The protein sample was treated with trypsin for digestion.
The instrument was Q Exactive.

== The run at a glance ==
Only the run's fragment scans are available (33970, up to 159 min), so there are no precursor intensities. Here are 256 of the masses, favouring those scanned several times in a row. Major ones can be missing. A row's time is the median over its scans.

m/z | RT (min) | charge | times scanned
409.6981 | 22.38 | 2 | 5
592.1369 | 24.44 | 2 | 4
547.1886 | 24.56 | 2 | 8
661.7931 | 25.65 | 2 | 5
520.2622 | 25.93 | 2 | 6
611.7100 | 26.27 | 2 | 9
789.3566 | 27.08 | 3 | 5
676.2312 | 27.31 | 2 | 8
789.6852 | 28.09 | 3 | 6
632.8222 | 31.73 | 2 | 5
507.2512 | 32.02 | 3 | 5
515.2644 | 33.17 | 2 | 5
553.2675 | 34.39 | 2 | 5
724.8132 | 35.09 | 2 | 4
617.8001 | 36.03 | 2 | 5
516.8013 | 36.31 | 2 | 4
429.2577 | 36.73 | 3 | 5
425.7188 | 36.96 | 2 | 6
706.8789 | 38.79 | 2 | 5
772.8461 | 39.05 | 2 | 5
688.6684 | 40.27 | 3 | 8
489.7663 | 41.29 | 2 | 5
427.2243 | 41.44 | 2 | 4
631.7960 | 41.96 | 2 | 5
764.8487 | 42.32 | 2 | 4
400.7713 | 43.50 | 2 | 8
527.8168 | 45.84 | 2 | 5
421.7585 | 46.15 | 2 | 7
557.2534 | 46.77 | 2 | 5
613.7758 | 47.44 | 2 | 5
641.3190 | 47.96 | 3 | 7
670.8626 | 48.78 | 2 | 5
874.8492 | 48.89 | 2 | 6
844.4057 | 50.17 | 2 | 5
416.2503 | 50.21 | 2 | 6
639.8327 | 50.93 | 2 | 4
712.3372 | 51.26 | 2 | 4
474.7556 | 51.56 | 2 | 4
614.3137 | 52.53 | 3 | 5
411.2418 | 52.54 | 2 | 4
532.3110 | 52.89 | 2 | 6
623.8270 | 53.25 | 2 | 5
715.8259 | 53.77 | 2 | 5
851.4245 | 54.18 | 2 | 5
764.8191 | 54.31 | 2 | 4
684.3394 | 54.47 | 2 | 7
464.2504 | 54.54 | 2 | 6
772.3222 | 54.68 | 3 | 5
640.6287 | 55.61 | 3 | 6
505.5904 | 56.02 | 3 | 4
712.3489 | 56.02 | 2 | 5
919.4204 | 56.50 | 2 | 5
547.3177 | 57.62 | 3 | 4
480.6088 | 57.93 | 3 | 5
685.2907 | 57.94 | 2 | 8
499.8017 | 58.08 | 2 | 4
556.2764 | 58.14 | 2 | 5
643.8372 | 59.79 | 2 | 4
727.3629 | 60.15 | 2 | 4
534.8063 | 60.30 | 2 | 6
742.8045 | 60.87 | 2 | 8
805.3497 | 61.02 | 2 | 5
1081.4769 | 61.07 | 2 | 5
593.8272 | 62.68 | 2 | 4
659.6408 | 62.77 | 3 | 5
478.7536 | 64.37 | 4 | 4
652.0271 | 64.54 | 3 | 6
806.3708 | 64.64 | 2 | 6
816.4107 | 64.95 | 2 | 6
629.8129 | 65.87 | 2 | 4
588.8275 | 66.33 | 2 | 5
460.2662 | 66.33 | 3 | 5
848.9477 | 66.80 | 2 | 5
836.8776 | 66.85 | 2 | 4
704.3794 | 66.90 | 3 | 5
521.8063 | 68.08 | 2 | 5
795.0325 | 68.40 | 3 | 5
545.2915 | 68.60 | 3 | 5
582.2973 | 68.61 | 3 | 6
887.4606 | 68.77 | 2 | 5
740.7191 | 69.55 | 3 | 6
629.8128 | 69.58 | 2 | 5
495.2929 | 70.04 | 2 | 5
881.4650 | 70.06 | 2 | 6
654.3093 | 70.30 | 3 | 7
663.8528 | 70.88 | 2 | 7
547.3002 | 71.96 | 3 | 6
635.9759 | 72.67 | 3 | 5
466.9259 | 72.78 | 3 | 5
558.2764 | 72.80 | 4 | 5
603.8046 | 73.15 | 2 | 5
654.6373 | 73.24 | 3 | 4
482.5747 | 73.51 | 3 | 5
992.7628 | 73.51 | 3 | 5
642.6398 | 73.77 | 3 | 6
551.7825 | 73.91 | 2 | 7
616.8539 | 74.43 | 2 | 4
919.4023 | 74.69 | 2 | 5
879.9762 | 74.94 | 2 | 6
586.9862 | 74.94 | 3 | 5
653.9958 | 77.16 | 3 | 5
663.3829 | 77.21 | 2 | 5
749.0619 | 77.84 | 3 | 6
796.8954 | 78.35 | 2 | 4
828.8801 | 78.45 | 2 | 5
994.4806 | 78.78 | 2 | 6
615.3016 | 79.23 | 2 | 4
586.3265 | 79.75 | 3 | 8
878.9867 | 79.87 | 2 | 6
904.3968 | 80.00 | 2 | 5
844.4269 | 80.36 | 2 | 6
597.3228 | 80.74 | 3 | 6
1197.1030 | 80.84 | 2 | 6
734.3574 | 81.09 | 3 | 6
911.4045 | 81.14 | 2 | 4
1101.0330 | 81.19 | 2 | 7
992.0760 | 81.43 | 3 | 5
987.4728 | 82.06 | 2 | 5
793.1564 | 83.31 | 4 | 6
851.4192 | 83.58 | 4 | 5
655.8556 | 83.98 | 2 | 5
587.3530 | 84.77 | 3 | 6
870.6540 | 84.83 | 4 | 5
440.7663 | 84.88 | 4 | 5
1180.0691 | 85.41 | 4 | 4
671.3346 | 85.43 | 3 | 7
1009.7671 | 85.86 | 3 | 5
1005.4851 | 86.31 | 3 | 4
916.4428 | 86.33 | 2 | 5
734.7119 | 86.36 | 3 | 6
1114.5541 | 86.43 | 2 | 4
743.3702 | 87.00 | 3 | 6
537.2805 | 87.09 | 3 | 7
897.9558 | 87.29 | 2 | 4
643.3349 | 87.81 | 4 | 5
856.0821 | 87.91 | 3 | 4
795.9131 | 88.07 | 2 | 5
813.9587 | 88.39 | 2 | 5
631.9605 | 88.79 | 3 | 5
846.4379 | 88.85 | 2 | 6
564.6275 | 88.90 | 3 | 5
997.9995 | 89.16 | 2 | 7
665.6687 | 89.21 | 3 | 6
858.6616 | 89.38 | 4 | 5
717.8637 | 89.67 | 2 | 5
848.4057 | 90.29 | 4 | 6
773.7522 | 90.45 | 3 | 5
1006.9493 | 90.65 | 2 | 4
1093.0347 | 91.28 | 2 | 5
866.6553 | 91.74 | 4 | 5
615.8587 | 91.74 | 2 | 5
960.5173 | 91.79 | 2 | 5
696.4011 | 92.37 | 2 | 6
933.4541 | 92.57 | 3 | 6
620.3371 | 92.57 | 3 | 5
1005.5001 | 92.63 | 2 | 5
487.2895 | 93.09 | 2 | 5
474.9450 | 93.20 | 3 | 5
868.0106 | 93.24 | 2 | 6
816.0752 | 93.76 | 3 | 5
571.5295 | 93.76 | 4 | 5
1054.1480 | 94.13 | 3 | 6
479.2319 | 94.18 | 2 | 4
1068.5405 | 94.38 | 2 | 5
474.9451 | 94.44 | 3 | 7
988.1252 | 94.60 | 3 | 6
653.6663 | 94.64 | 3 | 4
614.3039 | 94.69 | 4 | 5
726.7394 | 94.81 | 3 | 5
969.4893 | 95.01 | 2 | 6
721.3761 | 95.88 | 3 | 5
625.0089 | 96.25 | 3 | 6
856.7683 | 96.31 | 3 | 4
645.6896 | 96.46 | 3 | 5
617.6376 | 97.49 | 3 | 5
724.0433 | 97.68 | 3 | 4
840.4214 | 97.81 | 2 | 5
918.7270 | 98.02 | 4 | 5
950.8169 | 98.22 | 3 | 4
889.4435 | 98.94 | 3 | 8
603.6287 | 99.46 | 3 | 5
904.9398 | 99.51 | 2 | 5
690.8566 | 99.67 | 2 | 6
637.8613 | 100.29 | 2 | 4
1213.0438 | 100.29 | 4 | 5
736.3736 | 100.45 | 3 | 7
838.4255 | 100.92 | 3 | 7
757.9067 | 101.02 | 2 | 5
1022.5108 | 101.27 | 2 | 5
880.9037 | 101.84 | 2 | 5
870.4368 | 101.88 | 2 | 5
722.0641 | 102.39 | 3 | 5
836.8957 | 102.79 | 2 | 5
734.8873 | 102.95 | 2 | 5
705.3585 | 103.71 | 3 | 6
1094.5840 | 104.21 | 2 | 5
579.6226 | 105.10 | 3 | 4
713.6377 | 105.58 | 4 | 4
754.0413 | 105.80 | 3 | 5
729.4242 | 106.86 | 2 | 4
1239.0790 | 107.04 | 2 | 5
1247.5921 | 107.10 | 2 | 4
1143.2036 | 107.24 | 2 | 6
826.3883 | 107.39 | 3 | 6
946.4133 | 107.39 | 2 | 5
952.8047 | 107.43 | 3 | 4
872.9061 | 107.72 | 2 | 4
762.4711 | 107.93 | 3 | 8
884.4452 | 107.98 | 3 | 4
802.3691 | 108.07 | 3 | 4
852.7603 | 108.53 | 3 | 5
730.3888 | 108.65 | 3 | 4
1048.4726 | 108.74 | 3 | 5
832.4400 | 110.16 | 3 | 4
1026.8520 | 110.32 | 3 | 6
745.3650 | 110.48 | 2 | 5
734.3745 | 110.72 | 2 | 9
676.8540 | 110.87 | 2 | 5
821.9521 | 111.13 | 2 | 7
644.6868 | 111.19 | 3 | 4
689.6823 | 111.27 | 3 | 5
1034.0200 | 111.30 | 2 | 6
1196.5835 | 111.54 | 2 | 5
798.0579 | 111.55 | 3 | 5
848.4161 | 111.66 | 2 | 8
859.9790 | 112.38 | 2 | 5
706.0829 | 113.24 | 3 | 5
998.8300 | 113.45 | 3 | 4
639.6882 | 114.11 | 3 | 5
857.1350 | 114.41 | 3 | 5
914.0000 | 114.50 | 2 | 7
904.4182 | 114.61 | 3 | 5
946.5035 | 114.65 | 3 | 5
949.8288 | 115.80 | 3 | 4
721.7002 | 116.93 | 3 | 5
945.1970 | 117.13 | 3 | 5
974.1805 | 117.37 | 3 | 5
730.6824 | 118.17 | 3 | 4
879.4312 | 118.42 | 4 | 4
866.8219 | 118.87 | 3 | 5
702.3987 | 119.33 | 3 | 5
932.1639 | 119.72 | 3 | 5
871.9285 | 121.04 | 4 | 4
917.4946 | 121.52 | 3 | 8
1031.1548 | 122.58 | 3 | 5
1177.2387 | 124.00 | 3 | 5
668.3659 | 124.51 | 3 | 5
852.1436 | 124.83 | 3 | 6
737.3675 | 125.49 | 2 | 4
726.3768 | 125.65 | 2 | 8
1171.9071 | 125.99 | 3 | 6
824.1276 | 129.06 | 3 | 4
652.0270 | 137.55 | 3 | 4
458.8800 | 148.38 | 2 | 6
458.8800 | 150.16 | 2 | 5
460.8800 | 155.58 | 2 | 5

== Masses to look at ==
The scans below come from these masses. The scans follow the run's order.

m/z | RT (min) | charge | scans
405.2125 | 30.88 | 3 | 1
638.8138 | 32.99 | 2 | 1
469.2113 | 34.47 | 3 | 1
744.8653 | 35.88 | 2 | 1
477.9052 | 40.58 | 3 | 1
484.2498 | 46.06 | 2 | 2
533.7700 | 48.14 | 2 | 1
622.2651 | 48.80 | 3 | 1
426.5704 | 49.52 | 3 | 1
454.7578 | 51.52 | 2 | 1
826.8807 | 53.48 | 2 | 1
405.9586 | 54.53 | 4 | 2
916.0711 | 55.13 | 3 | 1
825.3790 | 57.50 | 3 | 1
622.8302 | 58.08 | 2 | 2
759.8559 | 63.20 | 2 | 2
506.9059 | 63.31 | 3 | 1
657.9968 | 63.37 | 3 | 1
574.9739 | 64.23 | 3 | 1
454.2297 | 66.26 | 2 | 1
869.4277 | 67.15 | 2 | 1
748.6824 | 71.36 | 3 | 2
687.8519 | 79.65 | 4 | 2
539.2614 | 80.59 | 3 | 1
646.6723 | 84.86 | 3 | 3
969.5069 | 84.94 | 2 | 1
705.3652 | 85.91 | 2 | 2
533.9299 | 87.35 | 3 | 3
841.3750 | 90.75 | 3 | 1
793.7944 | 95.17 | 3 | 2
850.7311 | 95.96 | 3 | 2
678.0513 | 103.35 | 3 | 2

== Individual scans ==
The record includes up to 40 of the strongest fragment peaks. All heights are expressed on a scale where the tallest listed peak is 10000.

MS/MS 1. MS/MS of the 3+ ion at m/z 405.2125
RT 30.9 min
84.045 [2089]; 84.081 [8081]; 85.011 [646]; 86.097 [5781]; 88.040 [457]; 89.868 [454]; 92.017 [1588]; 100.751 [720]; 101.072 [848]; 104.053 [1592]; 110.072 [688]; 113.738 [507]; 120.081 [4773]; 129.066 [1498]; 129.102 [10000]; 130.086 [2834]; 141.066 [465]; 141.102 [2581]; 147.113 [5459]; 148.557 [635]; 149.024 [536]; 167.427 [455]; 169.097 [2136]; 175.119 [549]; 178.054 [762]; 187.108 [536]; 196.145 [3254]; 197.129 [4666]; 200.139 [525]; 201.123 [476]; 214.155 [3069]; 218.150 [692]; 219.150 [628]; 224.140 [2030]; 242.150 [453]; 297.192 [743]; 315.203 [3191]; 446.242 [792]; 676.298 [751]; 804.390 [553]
Peak labels: y1 +K (147.11) | y2 +A (218.15) | y3 +P (315.20) | y4 +M (446.24) | y6 +DD (676.30) | y7 +K (804.39) | b2 +QL (242.15) | y1-H2O (129.10) | y1-NH3 (130.09) | y2-H2O (200.14) | y2-NH3 (201.12) | y3-H2O (297.19) | b2-H2O (224.14) | a1 (101.07) | a2 (214.16) | Imm-Q-NH3 (84.05) | Imm-K-NH3 (84.08) | Imm-L/I (86.10) | Imm-D (88.04) | Imm-M (104.05)
Proposed sequence: QLPAKDDMPAK
Confidence in the match: high

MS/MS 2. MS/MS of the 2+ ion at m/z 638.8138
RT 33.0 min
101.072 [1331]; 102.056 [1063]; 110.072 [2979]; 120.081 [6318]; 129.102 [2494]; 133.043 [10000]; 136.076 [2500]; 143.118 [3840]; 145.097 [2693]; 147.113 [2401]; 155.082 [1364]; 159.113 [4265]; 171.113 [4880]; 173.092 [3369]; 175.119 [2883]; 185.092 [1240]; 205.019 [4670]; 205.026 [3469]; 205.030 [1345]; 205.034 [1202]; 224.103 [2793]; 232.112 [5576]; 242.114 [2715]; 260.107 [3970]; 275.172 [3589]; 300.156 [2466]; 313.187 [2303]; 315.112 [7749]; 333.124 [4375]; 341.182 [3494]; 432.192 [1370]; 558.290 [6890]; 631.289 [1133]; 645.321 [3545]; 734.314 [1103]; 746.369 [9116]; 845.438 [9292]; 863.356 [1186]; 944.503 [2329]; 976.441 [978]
Peak labels: y1 +K (147.11) | y3 +GA (275.17) | y6 +PAD (558.29) | y7 +S (645.32) | y8 +T (746.37) | y9 +V (845.44) | y10 +V (944.50) | b2 +AT (173.09) | b3 +C[Carbamidomethyl] (333.12) | b4 +V (432.19) | y1-H2O (129.10) | b2-H2O (155.08) | b3-H2O (315.11) | a2 (145.10) | int SP (185.09) | int C[Carbamidomethyl]V-CO (232.11) | int C[Carbamidomethyl]V (260.11) | Imm-C(cam) (133.04)
Proposed sequence: ATC[Carbamidomethyl]VVTSPADGAK
Confidence in the match: high

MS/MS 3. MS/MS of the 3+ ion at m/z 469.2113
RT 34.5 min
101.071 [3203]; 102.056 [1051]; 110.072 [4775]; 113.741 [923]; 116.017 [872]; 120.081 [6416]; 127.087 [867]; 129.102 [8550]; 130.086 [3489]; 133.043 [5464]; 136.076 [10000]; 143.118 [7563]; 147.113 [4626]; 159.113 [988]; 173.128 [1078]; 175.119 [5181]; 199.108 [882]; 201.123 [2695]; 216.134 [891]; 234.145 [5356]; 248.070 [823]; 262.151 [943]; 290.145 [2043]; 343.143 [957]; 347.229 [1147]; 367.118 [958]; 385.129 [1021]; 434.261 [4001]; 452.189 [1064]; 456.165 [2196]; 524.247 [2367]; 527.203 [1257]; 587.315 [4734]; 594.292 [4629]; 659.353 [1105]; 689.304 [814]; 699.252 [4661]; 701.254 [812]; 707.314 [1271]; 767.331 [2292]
Peak labels: y1 +K (147.11) | y2 +S (234.15) | y3 +L (347.23) | y4 +S (434.26) | y5 +C[Carbamidomethyl] (594.29) | b2 +C[Carbamidomethyl]S (248.07) | b3 +H (385.13) | b4 +A (456.17) | b5 +A (527.20) | b7 +GD (699.25) | y1-H2O (129.10) | y1-NH3 (130.09) | y2-H2O (216.13) | b3-H2O (367.12) | a1 (133.04) | Imm-H (110.07)
Proposed sequence: C[Carbamidomethyl]SHAAGDIC[Carbamidomethyl]SLSK
Confidence in the match: high

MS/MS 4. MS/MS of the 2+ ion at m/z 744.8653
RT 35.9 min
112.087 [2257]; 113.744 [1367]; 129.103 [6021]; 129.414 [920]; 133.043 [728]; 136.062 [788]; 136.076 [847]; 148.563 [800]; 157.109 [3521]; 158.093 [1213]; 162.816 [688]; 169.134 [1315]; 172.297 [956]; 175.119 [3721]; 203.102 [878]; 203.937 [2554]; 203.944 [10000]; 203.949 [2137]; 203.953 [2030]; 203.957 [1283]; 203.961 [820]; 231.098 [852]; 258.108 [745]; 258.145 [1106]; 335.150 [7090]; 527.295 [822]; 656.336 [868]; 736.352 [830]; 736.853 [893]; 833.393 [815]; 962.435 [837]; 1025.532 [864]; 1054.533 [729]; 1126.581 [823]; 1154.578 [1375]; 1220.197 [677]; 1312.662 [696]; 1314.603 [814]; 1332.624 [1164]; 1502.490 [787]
Peak labels: y1 +R (175.12) | y2 +C[Carbamidomethyl] (335.15) | y6 (833.39) | y7 +E (962.44) | y10 +QIE (1332.62) | b4 (527.30) | b5 +E (656.34) | b8 +QLQ (1025.53) | b9 +E (1154.58) | b10 +C[Carbamidomethyl] (1314.60) | y1-H2O (157.11) | y1-NH3 (158.09) | a9 (1126.58) | precursor-NH3 2+ (736.35) | Imm-R-NH3 (112.09) | Imm-C(cam) (133.04) | precursor-NH3 2+ M+1 (736.85)
Proposed sequence: RQIEEQLQEC[Carbamidomethyl]R
Confidence in the match: high

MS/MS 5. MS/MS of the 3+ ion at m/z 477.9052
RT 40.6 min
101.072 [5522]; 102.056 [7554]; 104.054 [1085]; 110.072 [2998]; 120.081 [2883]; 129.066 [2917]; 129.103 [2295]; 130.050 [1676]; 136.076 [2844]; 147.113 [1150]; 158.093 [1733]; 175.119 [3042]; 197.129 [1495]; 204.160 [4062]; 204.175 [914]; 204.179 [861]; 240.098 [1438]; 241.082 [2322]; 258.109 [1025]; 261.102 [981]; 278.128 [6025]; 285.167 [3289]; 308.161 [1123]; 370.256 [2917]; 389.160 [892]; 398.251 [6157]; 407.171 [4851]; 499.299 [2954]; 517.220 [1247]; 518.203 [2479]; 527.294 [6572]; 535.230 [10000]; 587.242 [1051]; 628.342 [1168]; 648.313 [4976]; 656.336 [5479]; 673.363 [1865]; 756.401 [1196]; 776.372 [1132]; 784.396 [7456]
Relative to scan 4, the neutral mass is about 57.02 Da lighter. Shared peaks include scan 4's b4, b5 and y1. Moved by the same mass: that scan's y2 to 278.13, y6 to 776.37.
Peak labels: y1 +R (175.12) | y2 +C (278.13) | y3 +E (407.17) | y4 +Q (535.23) | y5 +L (648.31) | y6 +Q (776.37) | b2 +RQ (285.17) | b3 +I (398.25) | b4 +E (527.29) | b5 +E (656.34) | b6 +Q (784.40) | y1-NH3 (158.09) | y2-NH3 (261.10) | y3-H2O (389.16) | y4-H2O (517.22) | y4-NH3 (518.20) | a3 (370.26) | a4 (499.30) | a5 (628.34) | a6 (756.40) | int EQ-H2O (240.10) | int EQ (258.11) | Imm-Q (101.07) | Imm-E (102.06)
Proposed sequence: RQIEEQLQECR
Confidence in the match: high

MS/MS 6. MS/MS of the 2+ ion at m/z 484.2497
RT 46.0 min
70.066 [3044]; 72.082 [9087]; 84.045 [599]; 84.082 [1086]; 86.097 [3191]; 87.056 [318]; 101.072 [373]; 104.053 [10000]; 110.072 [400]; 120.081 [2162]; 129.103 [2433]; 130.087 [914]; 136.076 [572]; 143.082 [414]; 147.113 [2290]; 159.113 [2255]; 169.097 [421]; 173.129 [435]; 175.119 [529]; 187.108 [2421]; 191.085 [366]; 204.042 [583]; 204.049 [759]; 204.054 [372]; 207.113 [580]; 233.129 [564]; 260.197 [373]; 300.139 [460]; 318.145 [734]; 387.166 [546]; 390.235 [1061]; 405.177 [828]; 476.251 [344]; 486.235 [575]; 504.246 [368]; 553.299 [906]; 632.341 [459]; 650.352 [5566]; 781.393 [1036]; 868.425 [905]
Peak labels: y1 +K (147.11) | y4 +GSV (390.24) | y5 +Y (553.30) | y6 +P (650.35) | y7 +M (781.39) | y8 +S (868.43) | b2 +VS (187.11) | b3 +M (318.15) | y1-H2O (129.10) | y1-NH3 (130.09) | y6-H2O (632.34) | b2-H2O (169.10) | b3-H2O (300.14) | a2 (159.11) | int PYGS (405.18) | int PYGSV (504.25) | Imm-P (70.07) | Imm-V (72.08) | Imm-K-NH3 (84.08) | Imm-M (104.05) | Imm-Y (136.08)
Proposed sequence: VSMPYGSVK
Confidence in the match: high

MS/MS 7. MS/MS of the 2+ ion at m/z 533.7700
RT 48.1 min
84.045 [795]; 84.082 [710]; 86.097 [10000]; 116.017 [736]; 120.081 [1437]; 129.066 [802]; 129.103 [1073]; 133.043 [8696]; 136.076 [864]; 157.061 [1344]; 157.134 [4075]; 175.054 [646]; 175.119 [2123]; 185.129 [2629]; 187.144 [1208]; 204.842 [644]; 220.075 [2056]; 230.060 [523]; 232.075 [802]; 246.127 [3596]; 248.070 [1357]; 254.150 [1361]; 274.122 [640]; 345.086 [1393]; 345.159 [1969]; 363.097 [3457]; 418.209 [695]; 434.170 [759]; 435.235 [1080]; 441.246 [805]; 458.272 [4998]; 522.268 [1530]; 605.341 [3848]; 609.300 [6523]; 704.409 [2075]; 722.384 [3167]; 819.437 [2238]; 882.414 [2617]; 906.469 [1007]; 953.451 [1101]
Peak labels: y1 +R (175.12) | y3 +PY (435.24) | y4 +S (522.27) | y5 +S (609.30) | y6 +L (722.38) | y7 +C[Carbamidomethyl] (882.41) | y8 +A (953.45) | b2 +LA (185.13) | b3 +C[Carbamidomethyl] (345.16) | y3-NH3 (418.21) | a2 (157.13) | int AC[Carbamidomethyl] (232.08) | int C[Carbamidomethyl]L-CO (246.13) | int C[Carbamidomethyl]L (274.12) | Imm-L/I (86.10) | Imm-C(cam) (133.04) | Imm-Y (136.08)
Proposed sequence: LAC[Carbamidomethyl]LSSPYR
Confidence in the match: high
Probable second peptide in the scan: C[Carbamidomethyl]SDVFPVSR/2 at m/z 533.75, with b2 (248.07) | b3 (363.10) | y4 (458.27) | y5 (605.34) | y6 (704.41) | y7 (819.44) | y8 (906.47)

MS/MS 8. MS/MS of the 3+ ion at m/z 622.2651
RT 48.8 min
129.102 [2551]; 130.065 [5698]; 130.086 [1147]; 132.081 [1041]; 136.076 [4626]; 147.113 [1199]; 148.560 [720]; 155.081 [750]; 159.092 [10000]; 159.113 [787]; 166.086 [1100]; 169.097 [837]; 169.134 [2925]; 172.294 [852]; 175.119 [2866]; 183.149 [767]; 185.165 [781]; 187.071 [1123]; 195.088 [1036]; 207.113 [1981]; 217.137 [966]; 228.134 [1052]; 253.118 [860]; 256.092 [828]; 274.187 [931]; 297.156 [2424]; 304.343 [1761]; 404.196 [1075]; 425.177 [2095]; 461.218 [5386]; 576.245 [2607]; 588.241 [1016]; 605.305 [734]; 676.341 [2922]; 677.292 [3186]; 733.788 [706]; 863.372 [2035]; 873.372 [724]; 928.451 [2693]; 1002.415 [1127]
Peak labels: y1 +K (147.11) | y3 +PC[Carbamidomethyl] (404.20) | y4 +G (461.22) | y5 +D (576.25) | y6 +T (677.29) | y7 +W (863.37) | b4 (425.18) | b5 +Y (588.24) | b8 +VGE (873.37) | b9 +E (1002.42) | y1-H2O (129.10) | y1-NH3 (130.09) | int GP (155.08) | int EG (187.07) | int GH (195.09) | Imm-Y (136.08) | Imm-W (159.09)
Proposed sequence: TEGHYVGEEWTDGPC[Carbamidomethyl]K
Confidence in the match: high

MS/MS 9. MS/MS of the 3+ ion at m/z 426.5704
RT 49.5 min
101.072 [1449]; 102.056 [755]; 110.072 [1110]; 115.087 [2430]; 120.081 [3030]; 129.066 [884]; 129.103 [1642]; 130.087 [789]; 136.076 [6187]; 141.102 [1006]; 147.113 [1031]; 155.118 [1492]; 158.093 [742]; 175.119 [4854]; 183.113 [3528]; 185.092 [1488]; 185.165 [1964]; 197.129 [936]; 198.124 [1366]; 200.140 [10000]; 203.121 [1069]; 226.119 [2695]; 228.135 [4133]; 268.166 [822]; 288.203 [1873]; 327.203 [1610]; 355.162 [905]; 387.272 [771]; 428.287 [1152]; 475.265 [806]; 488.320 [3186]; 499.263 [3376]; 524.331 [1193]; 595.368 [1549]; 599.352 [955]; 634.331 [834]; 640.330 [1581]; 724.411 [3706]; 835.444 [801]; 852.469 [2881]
Peak labels: y1 +R (175.12) | y2 +L (288.20) | y4 +SL (488.32) | b4 (499.26) | y1-NH3 (158.09) | y5-NH3 (599.35) | Imm-Q (101.07) | Imm-E (102.06) | Imm-Y (136.08)
Proposed sequence: VRENYQSLLR
Confidence in the match: fairly high
Probable second peptide in the scan: NLVPQEAHVLR/3 at m/z 425.91, with b2 (228.14) | b3 (327.20) | y3 (387.27) | y4 (524.33) | y5 (595.37) | y6 (724.41) | y7 (852.47)

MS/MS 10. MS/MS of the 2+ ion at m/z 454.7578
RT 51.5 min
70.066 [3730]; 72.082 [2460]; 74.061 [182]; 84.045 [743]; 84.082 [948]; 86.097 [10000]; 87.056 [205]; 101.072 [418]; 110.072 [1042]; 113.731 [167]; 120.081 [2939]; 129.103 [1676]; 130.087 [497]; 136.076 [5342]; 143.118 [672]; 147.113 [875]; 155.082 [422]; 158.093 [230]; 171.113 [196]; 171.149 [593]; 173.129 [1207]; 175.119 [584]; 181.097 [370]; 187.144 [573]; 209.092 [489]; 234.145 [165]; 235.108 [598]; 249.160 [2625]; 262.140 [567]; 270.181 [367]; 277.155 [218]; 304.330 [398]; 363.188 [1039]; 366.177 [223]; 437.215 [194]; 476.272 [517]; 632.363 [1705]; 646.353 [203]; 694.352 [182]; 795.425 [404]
Peak labels: y1 +K (147.11) | y2 +D (262.14) | y3 +T (363.19) | y4 +L (476.27) | y6 +GV (632.36) | y7 +Y (795.43) | b2 +LY (277.16) | y1-H2O (129.10) | y1-NH3 (130.09) | a2 (249.16) | int GVL (270.18) | Imm-V (72.08) | Imm-T (74.06) | Imm-K-NH3 (84.08) | Imm-L/I (86.10) | Imm-Y (136.08)
Proposed sequence: LYGVLTDK
Confidence in the match: fairly high

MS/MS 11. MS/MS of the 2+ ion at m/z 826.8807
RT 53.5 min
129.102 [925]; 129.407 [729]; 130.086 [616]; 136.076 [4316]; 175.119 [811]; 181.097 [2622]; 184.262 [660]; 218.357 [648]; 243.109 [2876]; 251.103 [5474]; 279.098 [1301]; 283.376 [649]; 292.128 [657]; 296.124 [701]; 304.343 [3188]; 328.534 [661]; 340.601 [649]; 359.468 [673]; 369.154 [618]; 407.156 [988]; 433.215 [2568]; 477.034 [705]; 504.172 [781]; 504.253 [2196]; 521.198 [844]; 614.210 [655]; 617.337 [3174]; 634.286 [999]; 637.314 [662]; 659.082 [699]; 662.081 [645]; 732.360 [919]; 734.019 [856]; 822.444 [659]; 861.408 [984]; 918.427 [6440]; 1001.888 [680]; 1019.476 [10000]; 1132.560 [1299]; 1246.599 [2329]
Peak labels: y1 +R (175.12) | y5 (433.22) | y6 +A (504.25) | y7 +L (617.34) | y8 +D (732.36) | y9 +E (861.41) | y10 +G (918.43) | y11 +T (1019.48) | y12 +L (1132.56) | y13 +N (1246.60) | b2 +DY (279.10) | b3 +Q (407.16) | b4 +N (521.20) | b5 +L (634.29) | b4-NH3 (504.17) | a2 (251.10) | int QN (243.11) | int YQ (292.13) | Imm-Y (136.08)
Proposed sequence: DYQNLTGEDLAGGGSR
Confidence in the match: high

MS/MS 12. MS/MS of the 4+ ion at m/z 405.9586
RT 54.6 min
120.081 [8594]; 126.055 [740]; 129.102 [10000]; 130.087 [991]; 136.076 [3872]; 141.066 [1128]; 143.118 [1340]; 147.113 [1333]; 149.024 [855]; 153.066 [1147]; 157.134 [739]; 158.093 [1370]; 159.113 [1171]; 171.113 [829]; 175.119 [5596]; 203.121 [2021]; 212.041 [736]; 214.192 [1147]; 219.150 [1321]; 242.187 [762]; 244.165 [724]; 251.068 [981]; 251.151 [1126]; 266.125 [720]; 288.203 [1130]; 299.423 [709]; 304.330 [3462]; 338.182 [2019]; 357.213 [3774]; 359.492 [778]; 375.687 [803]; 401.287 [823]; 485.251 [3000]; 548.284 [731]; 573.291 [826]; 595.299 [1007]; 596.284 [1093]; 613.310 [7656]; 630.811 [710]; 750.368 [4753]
Peak labels: y1 +R (175.12) | y2 +Y (338.18) | y3 +F (485.25) | y4 +Q (613.31) | y5 +H (750.37) | y5 2+ (375.69) | b2 +KL (242.19) | b3 +D (357.21) | b5 +ES (573.29) | y1-NH3 (158.09) | y4-H2O (595.30) | y4-NH3 (596.28) | a2 (214.19) | int LH (251.15) | int HQ (266.13) | Imm-F (120.08) | Imm-Y (136.08)
Proposed sequence: KLDESNALHQFYR
Confidence in the match: high

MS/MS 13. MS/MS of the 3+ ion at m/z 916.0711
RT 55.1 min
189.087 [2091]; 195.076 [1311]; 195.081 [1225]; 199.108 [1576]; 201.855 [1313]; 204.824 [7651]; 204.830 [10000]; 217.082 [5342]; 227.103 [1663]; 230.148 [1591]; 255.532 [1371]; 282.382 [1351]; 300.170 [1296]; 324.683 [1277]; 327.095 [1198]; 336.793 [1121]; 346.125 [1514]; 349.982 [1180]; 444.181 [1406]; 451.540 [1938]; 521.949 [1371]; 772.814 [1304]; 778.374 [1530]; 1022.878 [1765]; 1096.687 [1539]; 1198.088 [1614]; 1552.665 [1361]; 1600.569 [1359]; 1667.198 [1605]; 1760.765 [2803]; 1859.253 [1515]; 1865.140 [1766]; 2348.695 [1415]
Peak labels: y15 (1760.77) | b2 +TD (217.08) | b3 +E (346.13) | a2 (189.09)
Proposed sequence: TDEPTEDVVPEEDEKEEEAEAEVK
Confidence in the match: low

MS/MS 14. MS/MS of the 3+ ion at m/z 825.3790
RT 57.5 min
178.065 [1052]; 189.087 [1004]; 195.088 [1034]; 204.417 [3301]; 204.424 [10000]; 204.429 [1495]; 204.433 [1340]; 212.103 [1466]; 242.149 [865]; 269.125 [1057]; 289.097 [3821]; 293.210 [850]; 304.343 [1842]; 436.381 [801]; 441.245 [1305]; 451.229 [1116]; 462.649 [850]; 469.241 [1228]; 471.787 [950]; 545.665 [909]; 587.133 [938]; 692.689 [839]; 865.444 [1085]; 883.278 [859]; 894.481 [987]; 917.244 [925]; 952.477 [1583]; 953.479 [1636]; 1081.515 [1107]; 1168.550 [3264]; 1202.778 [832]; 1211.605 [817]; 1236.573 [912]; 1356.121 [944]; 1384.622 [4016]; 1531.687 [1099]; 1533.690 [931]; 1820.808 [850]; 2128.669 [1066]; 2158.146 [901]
Peak labels: y7 (865.44) | y8 +S (952.48) | y9 +E (1081.52) | y10 +S (1168.55) | y12 +SE (1384.62) | y13 +F (1531.69) | b3 +GPN (269.13) | b5 +SL (469.24) | b5-H2O (451.23) | a5 (441.25) | y8 M+1 (953.48)
Proposed sequence: GPNSLSVC[Carbamidomethyl]QFSESESTC[Carbamidomethyl]ESLKK
Confidence in the match: fairly high

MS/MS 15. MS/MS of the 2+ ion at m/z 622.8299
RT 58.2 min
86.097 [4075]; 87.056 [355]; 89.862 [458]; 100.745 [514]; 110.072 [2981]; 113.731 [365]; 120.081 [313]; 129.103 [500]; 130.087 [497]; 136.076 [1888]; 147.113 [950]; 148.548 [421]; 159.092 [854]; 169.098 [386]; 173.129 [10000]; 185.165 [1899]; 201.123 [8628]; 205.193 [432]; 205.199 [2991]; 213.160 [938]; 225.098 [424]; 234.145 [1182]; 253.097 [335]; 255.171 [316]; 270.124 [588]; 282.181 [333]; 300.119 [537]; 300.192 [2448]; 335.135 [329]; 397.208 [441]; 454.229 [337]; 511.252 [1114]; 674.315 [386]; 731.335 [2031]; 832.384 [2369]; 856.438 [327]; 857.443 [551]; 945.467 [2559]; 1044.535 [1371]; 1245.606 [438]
Peak labels: y1 +K (147.11) | y2 +S (234.15) | y3 +Y (397.21) | y4 +G (454.23) | y5 +G (511.25) | y6 +Y (674.32) | y7 +G (731.34) | y8 +T (832.38) | y9 +L (945.47) | y10 +V (1044.54) | b2 +SI (201.12) | b3 +V (300.19) | y1-H2O (129.10) | y1-NH3 (130.09) | b3-H2O (282.18) | a2 (173.13) | int IV-CO (185.17) | int IV (213.16) | int GYGG (335.14) | Imm-L/I (86.10) | Imm-Y (136.08)
Proposed sequence: SIVLTGYGGYSK
Confidence in the match: high

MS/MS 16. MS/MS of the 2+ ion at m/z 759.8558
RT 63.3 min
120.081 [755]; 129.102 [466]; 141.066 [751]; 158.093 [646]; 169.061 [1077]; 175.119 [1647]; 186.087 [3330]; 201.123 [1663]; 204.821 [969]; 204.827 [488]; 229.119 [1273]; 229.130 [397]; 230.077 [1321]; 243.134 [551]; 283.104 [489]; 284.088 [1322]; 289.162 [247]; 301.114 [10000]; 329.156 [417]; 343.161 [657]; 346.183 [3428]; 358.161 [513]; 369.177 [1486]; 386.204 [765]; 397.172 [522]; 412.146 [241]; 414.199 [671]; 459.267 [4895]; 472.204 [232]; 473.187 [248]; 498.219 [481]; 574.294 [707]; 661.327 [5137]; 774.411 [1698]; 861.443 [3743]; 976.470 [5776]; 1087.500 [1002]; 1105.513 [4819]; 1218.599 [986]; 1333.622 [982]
Peak labels: y1 +R (175.12) | y2 +N (289.16) | y3 +G (346.18) | y4 +I (459.27) | y5 +D (574.29) | y6 +S (661.33) | y7 +I (774.41) | y8 +S (861.44) | y9 +D (976.47) | y10 +E (1105.51) | y11 +L (1218.60) | y12 +D (1333.62) | b2 +AN (186.09) | b3 +D (301.11) | b4 +L (414.20) | y3-NH3 (329.16) | y10-H2O (1087.50) | b2-NH3 (169.06) | b3-H2O (283.10) | b3-NH3 (284.09) | b4-NH3 (397.17) | a2 (158.09) | a4 (386.20) | int SI (201.12) | int DL (229.12) | int ND (230.08) | int LE (243.13) | int NDL (343.16) | int DLE (358.16) | int NDLE (472.20) | int DLED (473.19)
Proposed sequence: ANDLEDSISDIGNR
Confidence in the match: high

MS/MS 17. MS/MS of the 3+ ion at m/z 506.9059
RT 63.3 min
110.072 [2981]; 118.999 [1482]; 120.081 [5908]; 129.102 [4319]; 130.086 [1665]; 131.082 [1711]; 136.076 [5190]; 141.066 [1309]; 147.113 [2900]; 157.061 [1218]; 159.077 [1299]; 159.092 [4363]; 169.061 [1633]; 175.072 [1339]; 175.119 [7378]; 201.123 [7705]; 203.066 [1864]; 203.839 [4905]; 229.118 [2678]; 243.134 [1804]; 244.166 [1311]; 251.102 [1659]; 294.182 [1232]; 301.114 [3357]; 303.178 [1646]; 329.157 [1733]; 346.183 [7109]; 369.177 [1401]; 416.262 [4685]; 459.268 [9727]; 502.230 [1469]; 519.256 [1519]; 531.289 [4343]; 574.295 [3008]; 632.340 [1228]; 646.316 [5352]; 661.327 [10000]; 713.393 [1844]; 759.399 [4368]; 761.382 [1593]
The same neutral mass as scan 16, at another charge and at about the same time. Recurring here: that scan's b3, y1, y3, y4, y5 and y6.
Peak labels: y1 +R (175.12) | y3 +GN (346.18) | y4 +I (459.27) | y5 +D (574.30) | y6 +S (661.33) | b3 +AND (301.11) | y3-NH3 (329.16) | b2-NH3 (169.06)
Proposed sequence: ANDLEDSISDIGNR
Confidence in the match: fairly high

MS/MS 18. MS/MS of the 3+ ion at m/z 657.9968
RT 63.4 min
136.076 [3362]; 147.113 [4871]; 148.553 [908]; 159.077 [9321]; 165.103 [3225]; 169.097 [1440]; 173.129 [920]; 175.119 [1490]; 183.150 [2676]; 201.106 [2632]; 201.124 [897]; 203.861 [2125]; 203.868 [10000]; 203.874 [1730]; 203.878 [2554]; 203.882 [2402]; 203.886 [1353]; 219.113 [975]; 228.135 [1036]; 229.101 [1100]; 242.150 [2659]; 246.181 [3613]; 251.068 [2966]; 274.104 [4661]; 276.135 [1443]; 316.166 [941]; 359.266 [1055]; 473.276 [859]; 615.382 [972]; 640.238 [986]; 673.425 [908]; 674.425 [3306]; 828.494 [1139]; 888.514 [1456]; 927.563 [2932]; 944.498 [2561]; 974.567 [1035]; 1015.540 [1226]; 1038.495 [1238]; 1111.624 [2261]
Peak labels: y1 +K (147.11) | y2 +V (246.18) | y3 +L (359.27) | y6 +PAF (674.43) | y9 +SNV (974.57) | y10 +H (1111.62) | b2 +TG (159.08) | b3 +D (274.10) | int PAF (316.17)
Proposed sequence: TGDADSSNIHSNVPAFLVK
Confidence in the match: fairly high

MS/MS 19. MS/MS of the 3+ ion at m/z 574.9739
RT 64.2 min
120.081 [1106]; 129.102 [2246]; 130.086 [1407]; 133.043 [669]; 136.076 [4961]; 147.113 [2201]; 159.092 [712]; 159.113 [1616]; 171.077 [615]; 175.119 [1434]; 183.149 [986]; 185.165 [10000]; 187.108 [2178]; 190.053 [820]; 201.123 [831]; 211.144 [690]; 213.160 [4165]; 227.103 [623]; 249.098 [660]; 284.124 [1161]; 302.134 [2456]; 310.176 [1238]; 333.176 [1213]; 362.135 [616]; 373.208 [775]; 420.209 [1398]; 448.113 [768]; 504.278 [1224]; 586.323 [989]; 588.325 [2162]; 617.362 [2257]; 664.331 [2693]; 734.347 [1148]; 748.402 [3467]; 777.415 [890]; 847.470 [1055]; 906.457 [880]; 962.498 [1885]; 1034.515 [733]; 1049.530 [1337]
Peak labels: y1 +K (147.11) | y3 +GE (333.18) | y4 +S (420.21) | y6 +PF (664.33) | y7 +L (777.42) | y8 +E (906.46) | y9 +Q (1034.52) | b2 +VI (213.16) | y1-H2O (129.10) | y1-NH3 (130.09) | a2 (185.17) | int PEHQEL (734.35) | Imm-F (120.08)
Proposed sequence: VILPEHQELPFSGEK
Confidence in the match: high

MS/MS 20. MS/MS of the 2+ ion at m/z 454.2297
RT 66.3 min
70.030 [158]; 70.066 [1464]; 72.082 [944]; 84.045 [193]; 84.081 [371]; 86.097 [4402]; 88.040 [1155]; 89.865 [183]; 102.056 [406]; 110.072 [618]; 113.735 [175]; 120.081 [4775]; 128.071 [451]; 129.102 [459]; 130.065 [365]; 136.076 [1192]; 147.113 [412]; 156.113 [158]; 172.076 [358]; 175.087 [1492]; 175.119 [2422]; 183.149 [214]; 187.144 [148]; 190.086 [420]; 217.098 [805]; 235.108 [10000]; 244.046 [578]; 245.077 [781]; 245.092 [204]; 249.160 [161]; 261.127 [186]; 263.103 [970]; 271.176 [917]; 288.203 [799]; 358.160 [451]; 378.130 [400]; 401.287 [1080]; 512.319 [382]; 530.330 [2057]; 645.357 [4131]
Peak labels: y1 +R (175.12) | y2 +I (288.20) | y3 +I (401.29) | y4 +E (530.33) | y5 +D (645.36) | b2 +DF (263.10) | b3 +D (378.13) | y2-NH3 (271.18) | y4-H2O (512.32) | b2-H2O (245.09) | a1 (88.04) | a2 (235.11) | int DE (245.08) | int DEI (358.16) | Imm-E-H2O (84.05) | Imm-L/I (86.10) | Imm-E (102.06) | Imm-F (120.08)
Proposed sequence: DFDEIIR
Confidence in the match: low
Not ruled out: DFDELLR (low)
These differ only by I and L, which have the same mass.

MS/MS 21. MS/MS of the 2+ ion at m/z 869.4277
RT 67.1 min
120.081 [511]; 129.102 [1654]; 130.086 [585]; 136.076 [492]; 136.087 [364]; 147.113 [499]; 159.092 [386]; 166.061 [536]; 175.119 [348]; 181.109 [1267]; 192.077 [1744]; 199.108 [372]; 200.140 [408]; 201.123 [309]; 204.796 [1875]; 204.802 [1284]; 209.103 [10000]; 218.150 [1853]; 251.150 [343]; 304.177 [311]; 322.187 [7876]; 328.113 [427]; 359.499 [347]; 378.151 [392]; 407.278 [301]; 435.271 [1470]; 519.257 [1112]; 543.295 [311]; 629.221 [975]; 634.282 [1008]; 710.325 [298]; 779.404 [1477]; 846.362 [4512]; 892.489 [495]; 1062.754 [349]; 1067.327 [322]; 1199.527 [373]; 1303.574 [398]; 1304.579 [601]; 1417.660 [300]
Peak labels: y1 +K (147.11) | y2 +A (218.15) | y4 +WD (519.26) | y5 +D (634.28) | y7 +PD (846.36) | y11 (1303.57) | b2 +AH (209.10) | b3 +L (322.19) | b4 +L (435.27) | b7 +SQE (779.40) | b8 +I (892.49) | y1-H2O (129.10) | y1-NH3 (130.09) | y2-H2O (200.14) | y2-NH3 (201.12) | y10-NH3 (1199.53) | b3-H2O (304.18) | a2 (181.11) | a4 (407.28) | int HL (251.15) | int PDD (328.11) | int PDDWD (629.22) | Imm-W (159.09) | y11 M+1 (1304.58)
Proposed sequence: AHLLSQEIPDDWDAK
Confidence in the match: high

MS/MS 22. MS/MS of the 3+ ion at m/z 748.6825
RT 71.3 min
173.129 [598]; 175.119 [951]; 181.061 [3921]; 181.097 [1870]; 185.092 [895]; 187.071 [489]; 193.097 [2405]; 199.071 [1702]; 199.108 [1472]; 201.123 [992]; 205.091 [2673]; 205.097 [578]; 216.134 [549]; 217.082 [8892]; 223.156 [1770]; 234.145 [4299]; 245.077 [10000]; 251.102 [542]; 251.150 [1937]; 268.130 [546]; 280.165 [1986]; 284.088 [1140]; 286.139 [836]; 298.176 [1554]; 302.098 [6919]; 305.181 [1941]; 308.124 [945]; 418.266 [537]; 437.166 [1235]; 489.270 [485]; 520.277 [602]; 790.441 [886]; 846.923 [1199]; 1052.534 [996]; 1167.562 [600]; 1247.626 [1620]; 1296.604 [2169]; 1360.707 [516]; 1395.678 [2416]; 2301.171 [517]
Peak labels: no ion series assigned
Proposed sequence: none found

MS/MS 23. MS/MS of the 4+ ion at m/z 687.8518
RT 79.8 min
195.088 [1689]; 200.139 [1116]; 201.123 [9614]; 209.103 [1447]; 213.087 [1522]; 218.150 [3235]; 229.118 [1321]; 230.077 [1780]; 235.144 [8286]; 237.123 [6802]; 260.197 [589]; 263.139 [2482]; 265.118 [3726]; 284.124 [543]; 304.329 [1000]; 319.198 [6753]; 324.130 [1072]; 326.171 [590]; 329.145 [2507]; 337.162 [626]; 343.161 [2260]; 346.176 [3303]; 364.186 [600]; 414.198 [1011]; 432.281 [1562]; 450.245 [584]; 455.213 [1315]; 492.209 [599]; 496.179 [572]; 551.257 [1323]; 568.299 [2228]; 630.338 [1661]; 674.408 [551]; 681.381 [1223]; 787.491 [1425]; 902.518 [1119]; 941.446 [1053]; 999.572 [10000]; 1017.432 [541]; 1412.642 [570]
Peak labels: y2 +AK (218.15) | y3 +T (319.20) | y4 +I (432.28) | y6 +EL (674.41) | y7 +I (787.49) | y8 +D (902.52) | y9 +P (999.57) | b2 +VT (201.12) | b3 +Y (364.19) | y2-H2O (200.14) | b3-H2O (346.18) | int GH (195.09) | int AH (209.10) | int PD (213.09) | int DL (229.12) | int ND (230.08) | int YV-CO (235.14) | int TY-CO (237.12) | int YV (263.14) | int TY (265.12) | int EGH (324.13) | int PDI (326.17) | int VND (329.15) | int AHQ (337.16) | int NDL (343.16) | int NDLA (414.20) | int LAHQ (450.25) | int PDIE (455.21) | int YVND (492.21) | int PDIEL (568.30) | int PDIELI (681.38)
Proposed sequence: VTYVNDLAHQLGDEGHPDIELITAK
Confidence in the match: fairly high

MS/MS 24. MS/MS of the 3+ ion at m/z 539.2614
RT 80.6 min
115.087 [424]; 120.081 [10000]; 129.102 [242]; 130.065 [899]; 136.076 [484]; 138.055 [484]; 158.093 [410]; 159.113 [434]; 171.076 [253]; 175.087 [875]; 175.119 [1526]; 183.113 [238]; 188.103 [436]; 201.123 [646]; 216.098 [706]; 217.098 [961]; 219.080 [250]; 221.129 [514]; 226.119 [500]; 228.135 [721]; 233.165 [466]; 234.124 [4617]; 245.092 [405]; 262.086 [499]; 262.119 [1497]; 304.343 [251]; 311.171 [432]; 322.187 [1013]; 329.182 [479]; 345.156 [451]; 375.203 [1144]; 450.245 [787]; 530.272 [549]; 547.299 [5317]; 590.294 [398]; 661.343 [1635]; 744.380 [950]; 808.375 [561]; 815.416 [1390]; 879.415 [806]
Peak labels: y1 +R (175.12) | y2 +F (322.19) | y3 +Q (450.25) | y4 +P (547.30) | y5 +N (661.34) | y6 +M[Oxidation] (808.38) | y7 +A (879.42) | b2 +NF (262.12) | b3 +L (375.20) | b5 +NT (590.29) | y1-NH3 (158.09) | y4-NH3 (530.27) | y6-CH4SO (744.38) | y7-CH4SO (815.42) | b2-NH3 (245.09) | a2 (234.12) | int NT-CO (188.10) | int NT (216.10) | int AM[Oxidation] (219.08) | int PQ (226.12) | int LN (228.14) | int M[Oxidation]N (262.09) | int LNT-H2O (311.17) | int LNT (329.18) | Imm-F (120.08)
Proposed sequence: NFLNTFAM[Oxidation]NPQFR
Confidence in the match: high

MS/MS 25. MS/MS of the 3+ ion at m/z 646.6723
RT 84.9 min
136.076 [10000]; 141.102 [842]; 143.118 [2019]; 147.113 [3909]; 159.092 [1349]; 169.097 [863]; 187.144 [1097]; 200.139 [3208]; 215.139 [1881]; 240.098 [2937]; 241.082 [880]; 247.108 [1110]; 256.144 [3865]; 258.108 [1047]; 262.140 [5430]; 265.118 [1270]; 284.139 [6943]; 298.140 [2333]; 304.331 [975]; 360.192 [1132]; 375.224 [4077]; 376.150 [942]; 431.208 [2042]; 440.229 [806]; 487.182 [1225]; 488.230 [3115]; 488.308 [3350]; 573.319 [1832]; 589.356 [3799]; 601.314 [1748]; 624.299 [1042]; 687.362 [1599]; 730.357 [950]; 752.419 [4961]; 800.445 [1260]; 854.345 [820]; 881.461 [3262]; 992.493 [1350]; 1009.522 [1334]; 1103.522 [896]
Peak labels: y1 +K (147.11) | y2 +D (262.14) | y3 +L (375.22) | y4 +L (488.31) | y5 +T (589.36) | y6 +Y (752.42) | y7 +E (881.46) | y8 +Q (1009.52) | b2 +AK (200.14) | b6 (687.36) | b7 +I (800.45) | y8-NH3 (992.49) | int TL-CO (187.14) | int TL (215.14) | int EQ-H2O (240.10) | int YT-H2O (247.11) | int PW-CO (256.14) | int EQ (258.11) | int YT (265.12) | int PW (284.14) | int PWF (431.21) | int PWFG (488.23) | int PWFGI (601.31) | int PWFGIE (730.36) | Imm-Y (136.08) | Imm-W (159.09)
Proposed sequence: AKPWFGIEQEYTLLDK
Confidence in the match: high

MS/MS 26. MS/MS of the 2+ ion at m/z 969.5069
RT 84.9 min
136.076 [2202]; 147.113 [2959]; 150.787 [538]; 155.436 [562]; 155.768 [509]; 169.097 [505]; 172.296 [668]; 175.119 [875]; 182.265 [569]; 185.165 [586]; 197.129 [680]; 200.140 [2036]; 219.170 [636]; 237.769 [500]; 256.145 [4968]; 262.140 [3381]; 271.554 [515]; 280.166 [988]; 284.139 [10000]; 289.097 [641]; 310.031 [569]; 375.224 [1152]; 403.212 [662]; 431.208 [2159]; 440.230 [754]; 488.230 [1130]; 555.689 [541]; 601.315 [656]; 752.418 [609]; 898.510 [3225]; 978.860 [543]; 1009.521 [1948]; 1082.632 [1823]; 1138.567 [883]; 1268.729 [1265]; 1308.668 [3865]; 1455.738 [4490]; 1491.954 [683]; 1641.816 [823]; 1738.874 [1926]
Same neutral mass as scan 25, at another charge and at about the same time. The peaks in common include scan 25's b2, y1, y2, y3, y6 and y8.
Peak labels: y1 +K (147.11) | y2 +D (262.14) | y3 +L (375.22) | y6 +YTL (752.42) | y8 +QE (1009.52) | y9 +E (1138.57) | y11 +GI (1308.67) | y12 +F (1455.74) | y13 +W (1641.82) | y14 +P (1738.87) | b2 +AK (200.14) | b3-NH3 (280.17) | int PW-CO (256.15) | int PW (284.14) | int PWF (431.21) | int PWFG (488.23) | int PWFGI (601.32) | Imm-Y (136.08)
Proposed sequence: AKPWFGIEQEYTLLDK
Confidence in the match: high

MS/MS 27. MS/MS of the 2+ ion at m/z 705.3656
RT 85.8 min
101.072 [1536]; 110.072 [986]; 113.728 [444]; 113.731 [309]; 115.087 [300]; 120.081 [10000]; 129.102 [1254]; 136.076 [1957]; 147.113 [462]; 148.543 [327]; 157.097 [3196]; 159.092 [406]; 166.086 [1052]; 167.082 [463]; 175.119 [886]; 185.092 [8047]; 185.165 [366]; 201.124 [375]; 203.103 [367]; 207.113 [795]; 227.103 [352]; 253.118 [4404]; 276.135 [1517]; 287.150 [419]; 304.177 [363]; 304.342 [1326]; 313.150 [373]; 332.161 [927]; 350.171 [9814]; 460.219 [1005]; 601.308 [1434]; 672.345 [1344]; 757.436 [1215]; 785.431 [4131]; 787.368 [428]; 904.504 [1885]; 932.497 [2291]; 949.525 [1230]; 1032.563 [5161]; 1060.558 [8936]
Peak labels: y1 +F (166.09) | y2 +S (253.12) | y3 +P (350.17) | b2 +FR (304.18) | b5 +APE (601.31) | b6 +A (672.35) | b7 +L (785.43) | b8 +F (932.50) | b9 +Q (1060.56) | y3-H2O (332.16) | y4-H2O (460.22) | b2-NH3 (287.15) | a7 (757.44) | a8 (904.50) | a9 (1032.56) | int PS-CO (157.10) | int PS-H2O (167.08) | int PS (185.09) | int PE (227.10) | int FQ (276.14) | int QPS (313.15) | Imm-Q (101.07) | Imm-F (120.08)
Proposed sequence: FRAPEALFQPSF
Confidence in the match: high

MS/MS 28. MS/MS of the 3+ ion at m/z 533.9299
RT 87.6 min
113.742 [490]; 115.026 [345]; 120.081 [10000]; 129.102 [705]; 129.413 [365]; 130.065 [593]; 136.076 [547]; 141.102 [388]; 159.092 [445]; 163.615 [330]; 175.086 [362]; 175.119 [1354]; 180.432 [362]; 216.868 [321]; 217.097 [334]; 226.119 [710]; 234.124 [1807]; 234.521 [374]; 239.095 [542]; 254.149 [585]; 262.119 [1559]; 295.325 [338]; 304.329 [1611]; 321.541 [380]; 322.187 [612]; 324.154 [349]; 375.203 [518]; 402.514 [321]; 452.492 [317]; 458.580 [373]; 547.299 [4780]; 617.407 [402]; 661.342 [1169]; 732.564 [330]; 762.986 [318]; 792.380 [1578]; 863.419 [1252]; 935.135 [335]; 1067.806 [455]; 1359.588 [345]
Relative to scan 24, the neutral mass is about 15.99 Da lighter. The peaks in common include that scan's b2, b3, y1, y2, y4 and y5. Shifted by that mass: that scan's y6 to 792.38, y7 to 863.42.
Peak labels: y1 +R (175.12) | y2 +F (322.19) | y4 +PQ (547.30) | y5 +N (661.34) | y6 +M (792.38) | y7 +A (863.42) | b2 +NF (262.12) | b3 +L (375.20) | a2 (234.12) | int PQ (226.12) | Imm-F (120.08)
Proposed sequence: NFLNTFAMNPQFR
Confidence in the match: high

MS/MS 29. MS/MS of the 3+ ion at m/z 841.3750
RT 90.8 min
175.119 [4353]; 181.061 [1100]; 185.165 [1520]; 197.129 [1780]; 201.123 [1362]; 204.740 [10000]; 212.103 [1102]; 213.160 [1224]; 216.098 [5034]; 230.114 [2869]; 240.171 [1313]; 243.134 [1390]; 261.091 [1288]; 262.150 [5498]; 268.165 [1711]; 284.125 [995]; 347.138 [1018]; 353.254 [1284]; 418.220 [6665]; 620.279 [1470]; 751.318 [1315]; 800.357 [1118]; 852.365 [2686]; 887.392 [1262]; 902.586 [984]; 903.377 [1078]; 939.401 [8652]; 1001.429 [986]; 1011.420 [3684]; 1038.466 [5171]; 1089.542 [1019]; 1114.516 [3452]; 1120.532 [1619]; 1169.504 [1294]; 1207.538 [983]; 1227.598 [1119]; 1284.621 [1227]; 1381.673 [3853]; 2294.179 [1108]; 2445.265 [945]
Peak labels: y1 +R (175.12) | y3 +GW (418.22) | y5 +SD (620.28) | y6 +M (751.32) | y7 +T (852.37) | y8 +S (939.40) | y9 +V (1038.47) | y10 +M (1169.50) | b2 +VL (213.16) | b8 (1011.42) | b10-H2O (1207.54) | a2 (185.17) | int TQ-H2O (212.10) | int TQ (230.11) | int EL (243.13)
Proposed sequence: VLQC[Carbamidomethyl]HEDELTQMVSTMSDGWR
Confidence in the match: high

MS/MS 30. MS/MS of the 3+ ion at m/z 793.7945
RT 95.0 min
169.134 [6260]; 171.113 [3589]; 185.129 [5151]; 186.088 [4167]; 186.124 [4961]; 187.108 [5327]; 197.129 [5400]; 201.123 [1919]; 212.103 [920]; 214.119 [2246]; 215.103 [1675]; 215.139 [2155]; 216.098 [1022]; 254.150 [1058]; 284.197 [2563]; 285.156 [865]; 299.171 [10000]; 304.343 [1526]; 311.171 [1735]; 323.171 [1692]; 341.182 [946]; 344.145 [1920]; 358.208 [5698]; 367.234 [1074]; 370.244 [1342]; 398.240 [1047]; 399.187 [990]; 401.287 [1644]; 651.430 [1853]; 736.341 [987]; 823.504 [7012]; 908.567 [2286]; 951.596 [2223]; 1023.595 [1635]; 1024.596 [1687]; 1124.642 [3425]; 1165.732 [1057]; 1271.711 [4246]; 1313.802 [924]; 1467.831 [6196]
Peak labels: y8 (823.50) | y9 +K (951.60) | y11 +TI (1165.73) | b2 +GL (171.11) | b3 +L (284.20) | b4-H2O (367.23)
Proposed sequence: GLLTNPVSDGIFTIKPPGLNVVK
Confidence in the match: low

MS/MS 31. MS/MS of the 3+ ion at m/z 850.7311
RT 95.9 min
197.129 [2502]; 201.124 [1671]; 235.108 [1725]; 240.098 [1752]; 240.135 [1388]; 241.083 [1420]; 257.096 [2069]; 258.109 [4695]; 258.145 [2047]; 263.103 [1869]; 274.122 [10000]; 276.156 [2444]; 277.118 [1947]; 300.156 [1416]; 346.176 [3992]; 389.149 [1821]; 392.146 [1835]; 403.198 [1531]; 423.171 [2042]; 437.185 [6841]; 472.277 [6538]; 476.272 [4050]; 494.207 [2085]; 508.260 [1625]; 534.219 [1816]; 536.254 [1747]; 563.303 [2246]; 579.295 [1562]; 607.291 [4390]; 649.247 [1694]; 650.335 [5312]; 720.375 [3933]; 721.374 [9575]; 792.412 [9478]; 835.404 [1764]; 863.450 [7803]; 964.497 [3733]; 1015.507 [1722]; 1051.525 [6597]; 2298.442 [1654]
Peak labels: y2 +EK (276.16) | y4 +SL (476.27) | y5 +S (563.30) | y6 +S (650.34) | y7 +A (721.37) | y8 +A (792.41) | y9 +A (863.45) | y10 +T (964.50) | y11 +S (1051.53) | b2 +LC[Carbamidomethyl] (274.12) | b3 +Y (437.19) | b4 +V (536.25) | b5 +A (607.29) | b6 +L (720.38) | b7 +D (835.40) | y2-H2O (258.15) | a4 (508.26) | a5 (579.30) | int SL (201.12) | int DF-CO (235.11) | int EQ-H2O (240.10) | int EQ (258.11) | int DF (263.10) | int FE (277.12) | int ALD (300.16) | int QEM (389.15) | int DFE (392.15) | int C[Carbamidomethyl]YV (423.17) | int C[Carbamidomethyl]YVA (494.21) | int FEQE (534.22)
Proposed sequence: LC[Carbamidomethyl]YVALDFEQEMSTAAASSSLEK
Confidence in the match: high

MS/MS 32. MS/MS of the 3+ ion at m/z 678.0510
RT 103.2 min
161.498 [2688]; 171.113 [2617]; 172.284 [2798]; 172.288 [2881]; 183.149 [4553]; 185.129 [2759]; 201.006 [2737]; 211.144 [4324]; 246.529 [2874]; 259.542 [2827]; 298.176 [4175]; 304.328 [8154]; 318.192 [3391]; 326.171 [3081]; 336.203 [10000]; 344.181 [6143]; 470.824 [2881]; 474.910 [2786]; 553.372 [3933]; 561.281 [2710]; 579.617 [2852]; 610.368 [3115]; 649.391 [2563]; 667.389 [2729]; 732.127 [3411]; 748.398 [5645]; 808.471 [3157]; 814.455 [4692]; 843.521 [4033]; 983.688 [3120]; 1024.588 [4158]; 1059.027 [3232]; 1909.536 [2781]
Peak labels: no ion series assigned
Proposed sequence: unknown

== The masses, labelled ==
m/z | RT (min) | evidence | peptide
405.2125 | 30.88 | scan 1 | QLPAKDDMPAK
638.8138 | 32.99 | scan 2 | ATC[Carbamidomethyl]VVTSPADGAK
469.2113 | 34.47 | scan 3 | C[Carbamidomethyl]SHAAGDIC[Carbamidomethyl]SLSK
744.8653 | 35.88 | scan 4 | RQIEEQLQEC[Carbamidomethyl]R
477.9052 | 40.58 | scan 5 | RQIEEQLQECR
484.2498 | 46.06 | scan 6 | VSMPYGSVK
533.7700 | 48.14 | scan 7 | LAC[Carbamidomethyl]LSSPYR
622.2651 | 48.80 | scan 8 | TEGHYVGEEWTDGPC[Carbamidomethyl]K
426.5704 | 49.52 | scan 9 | VRENYQSLLR
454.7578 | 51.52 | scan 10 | LYGVLTDK
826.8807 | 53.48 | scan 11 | DYQNLTGEDLAGGGSR
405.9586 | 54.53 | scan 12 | KLDESNALHQFYR
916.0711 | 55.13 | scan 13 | TDEPTEDVVPEEDEKEEEAEAEVK (uncertain)
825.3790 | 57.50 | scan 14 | GPNSLSVC[Carbamidomethyl]QFSESESTC[Carbamidomethyl]ESLKK
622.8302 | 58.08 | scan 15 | SIVLTGYGGYSK
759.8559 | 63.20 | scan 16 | ANDLEDSISDIGNR
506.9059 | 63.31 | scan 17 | ANDLEDSISDIGNR
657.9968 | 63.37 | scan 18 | TGDADSSNIHSNVPAFLVK
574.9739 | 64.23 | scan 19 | VILPEHQELPFSGEK
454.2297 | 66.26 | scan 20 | DFDEIIR (only a guess)
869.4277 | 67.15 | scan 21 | AHLLSQEIPDDWDAK
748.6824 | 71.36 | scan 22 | no label
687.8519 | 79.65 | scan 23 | VTYVNDLAHQLGDEGHPDIELITAK
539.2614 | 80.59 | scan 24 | NFLNTFAM[Oxidation]NPQFR
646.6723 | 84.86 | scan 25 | AKPWFGIEQEYTLLDK
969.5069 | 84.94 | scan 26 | AKPWFGIEQEYTLLDK
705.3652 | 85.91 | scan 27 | FRAPEALFQPSF
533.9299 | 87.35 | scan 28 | NFLNTFAMNPQFR
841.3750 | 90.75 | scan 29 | VLQC[Carbamidomethyl]HEDELTQMVSTMSDGWR
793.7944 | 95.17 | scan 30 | GLLTNPVSDGIFTIKPPGLNVVK (uncertain)
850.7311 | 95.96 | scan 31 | LC[Carbamidomethyl]YVALDFEQEMSTAAASSSLEK
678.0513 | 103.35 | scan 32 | no label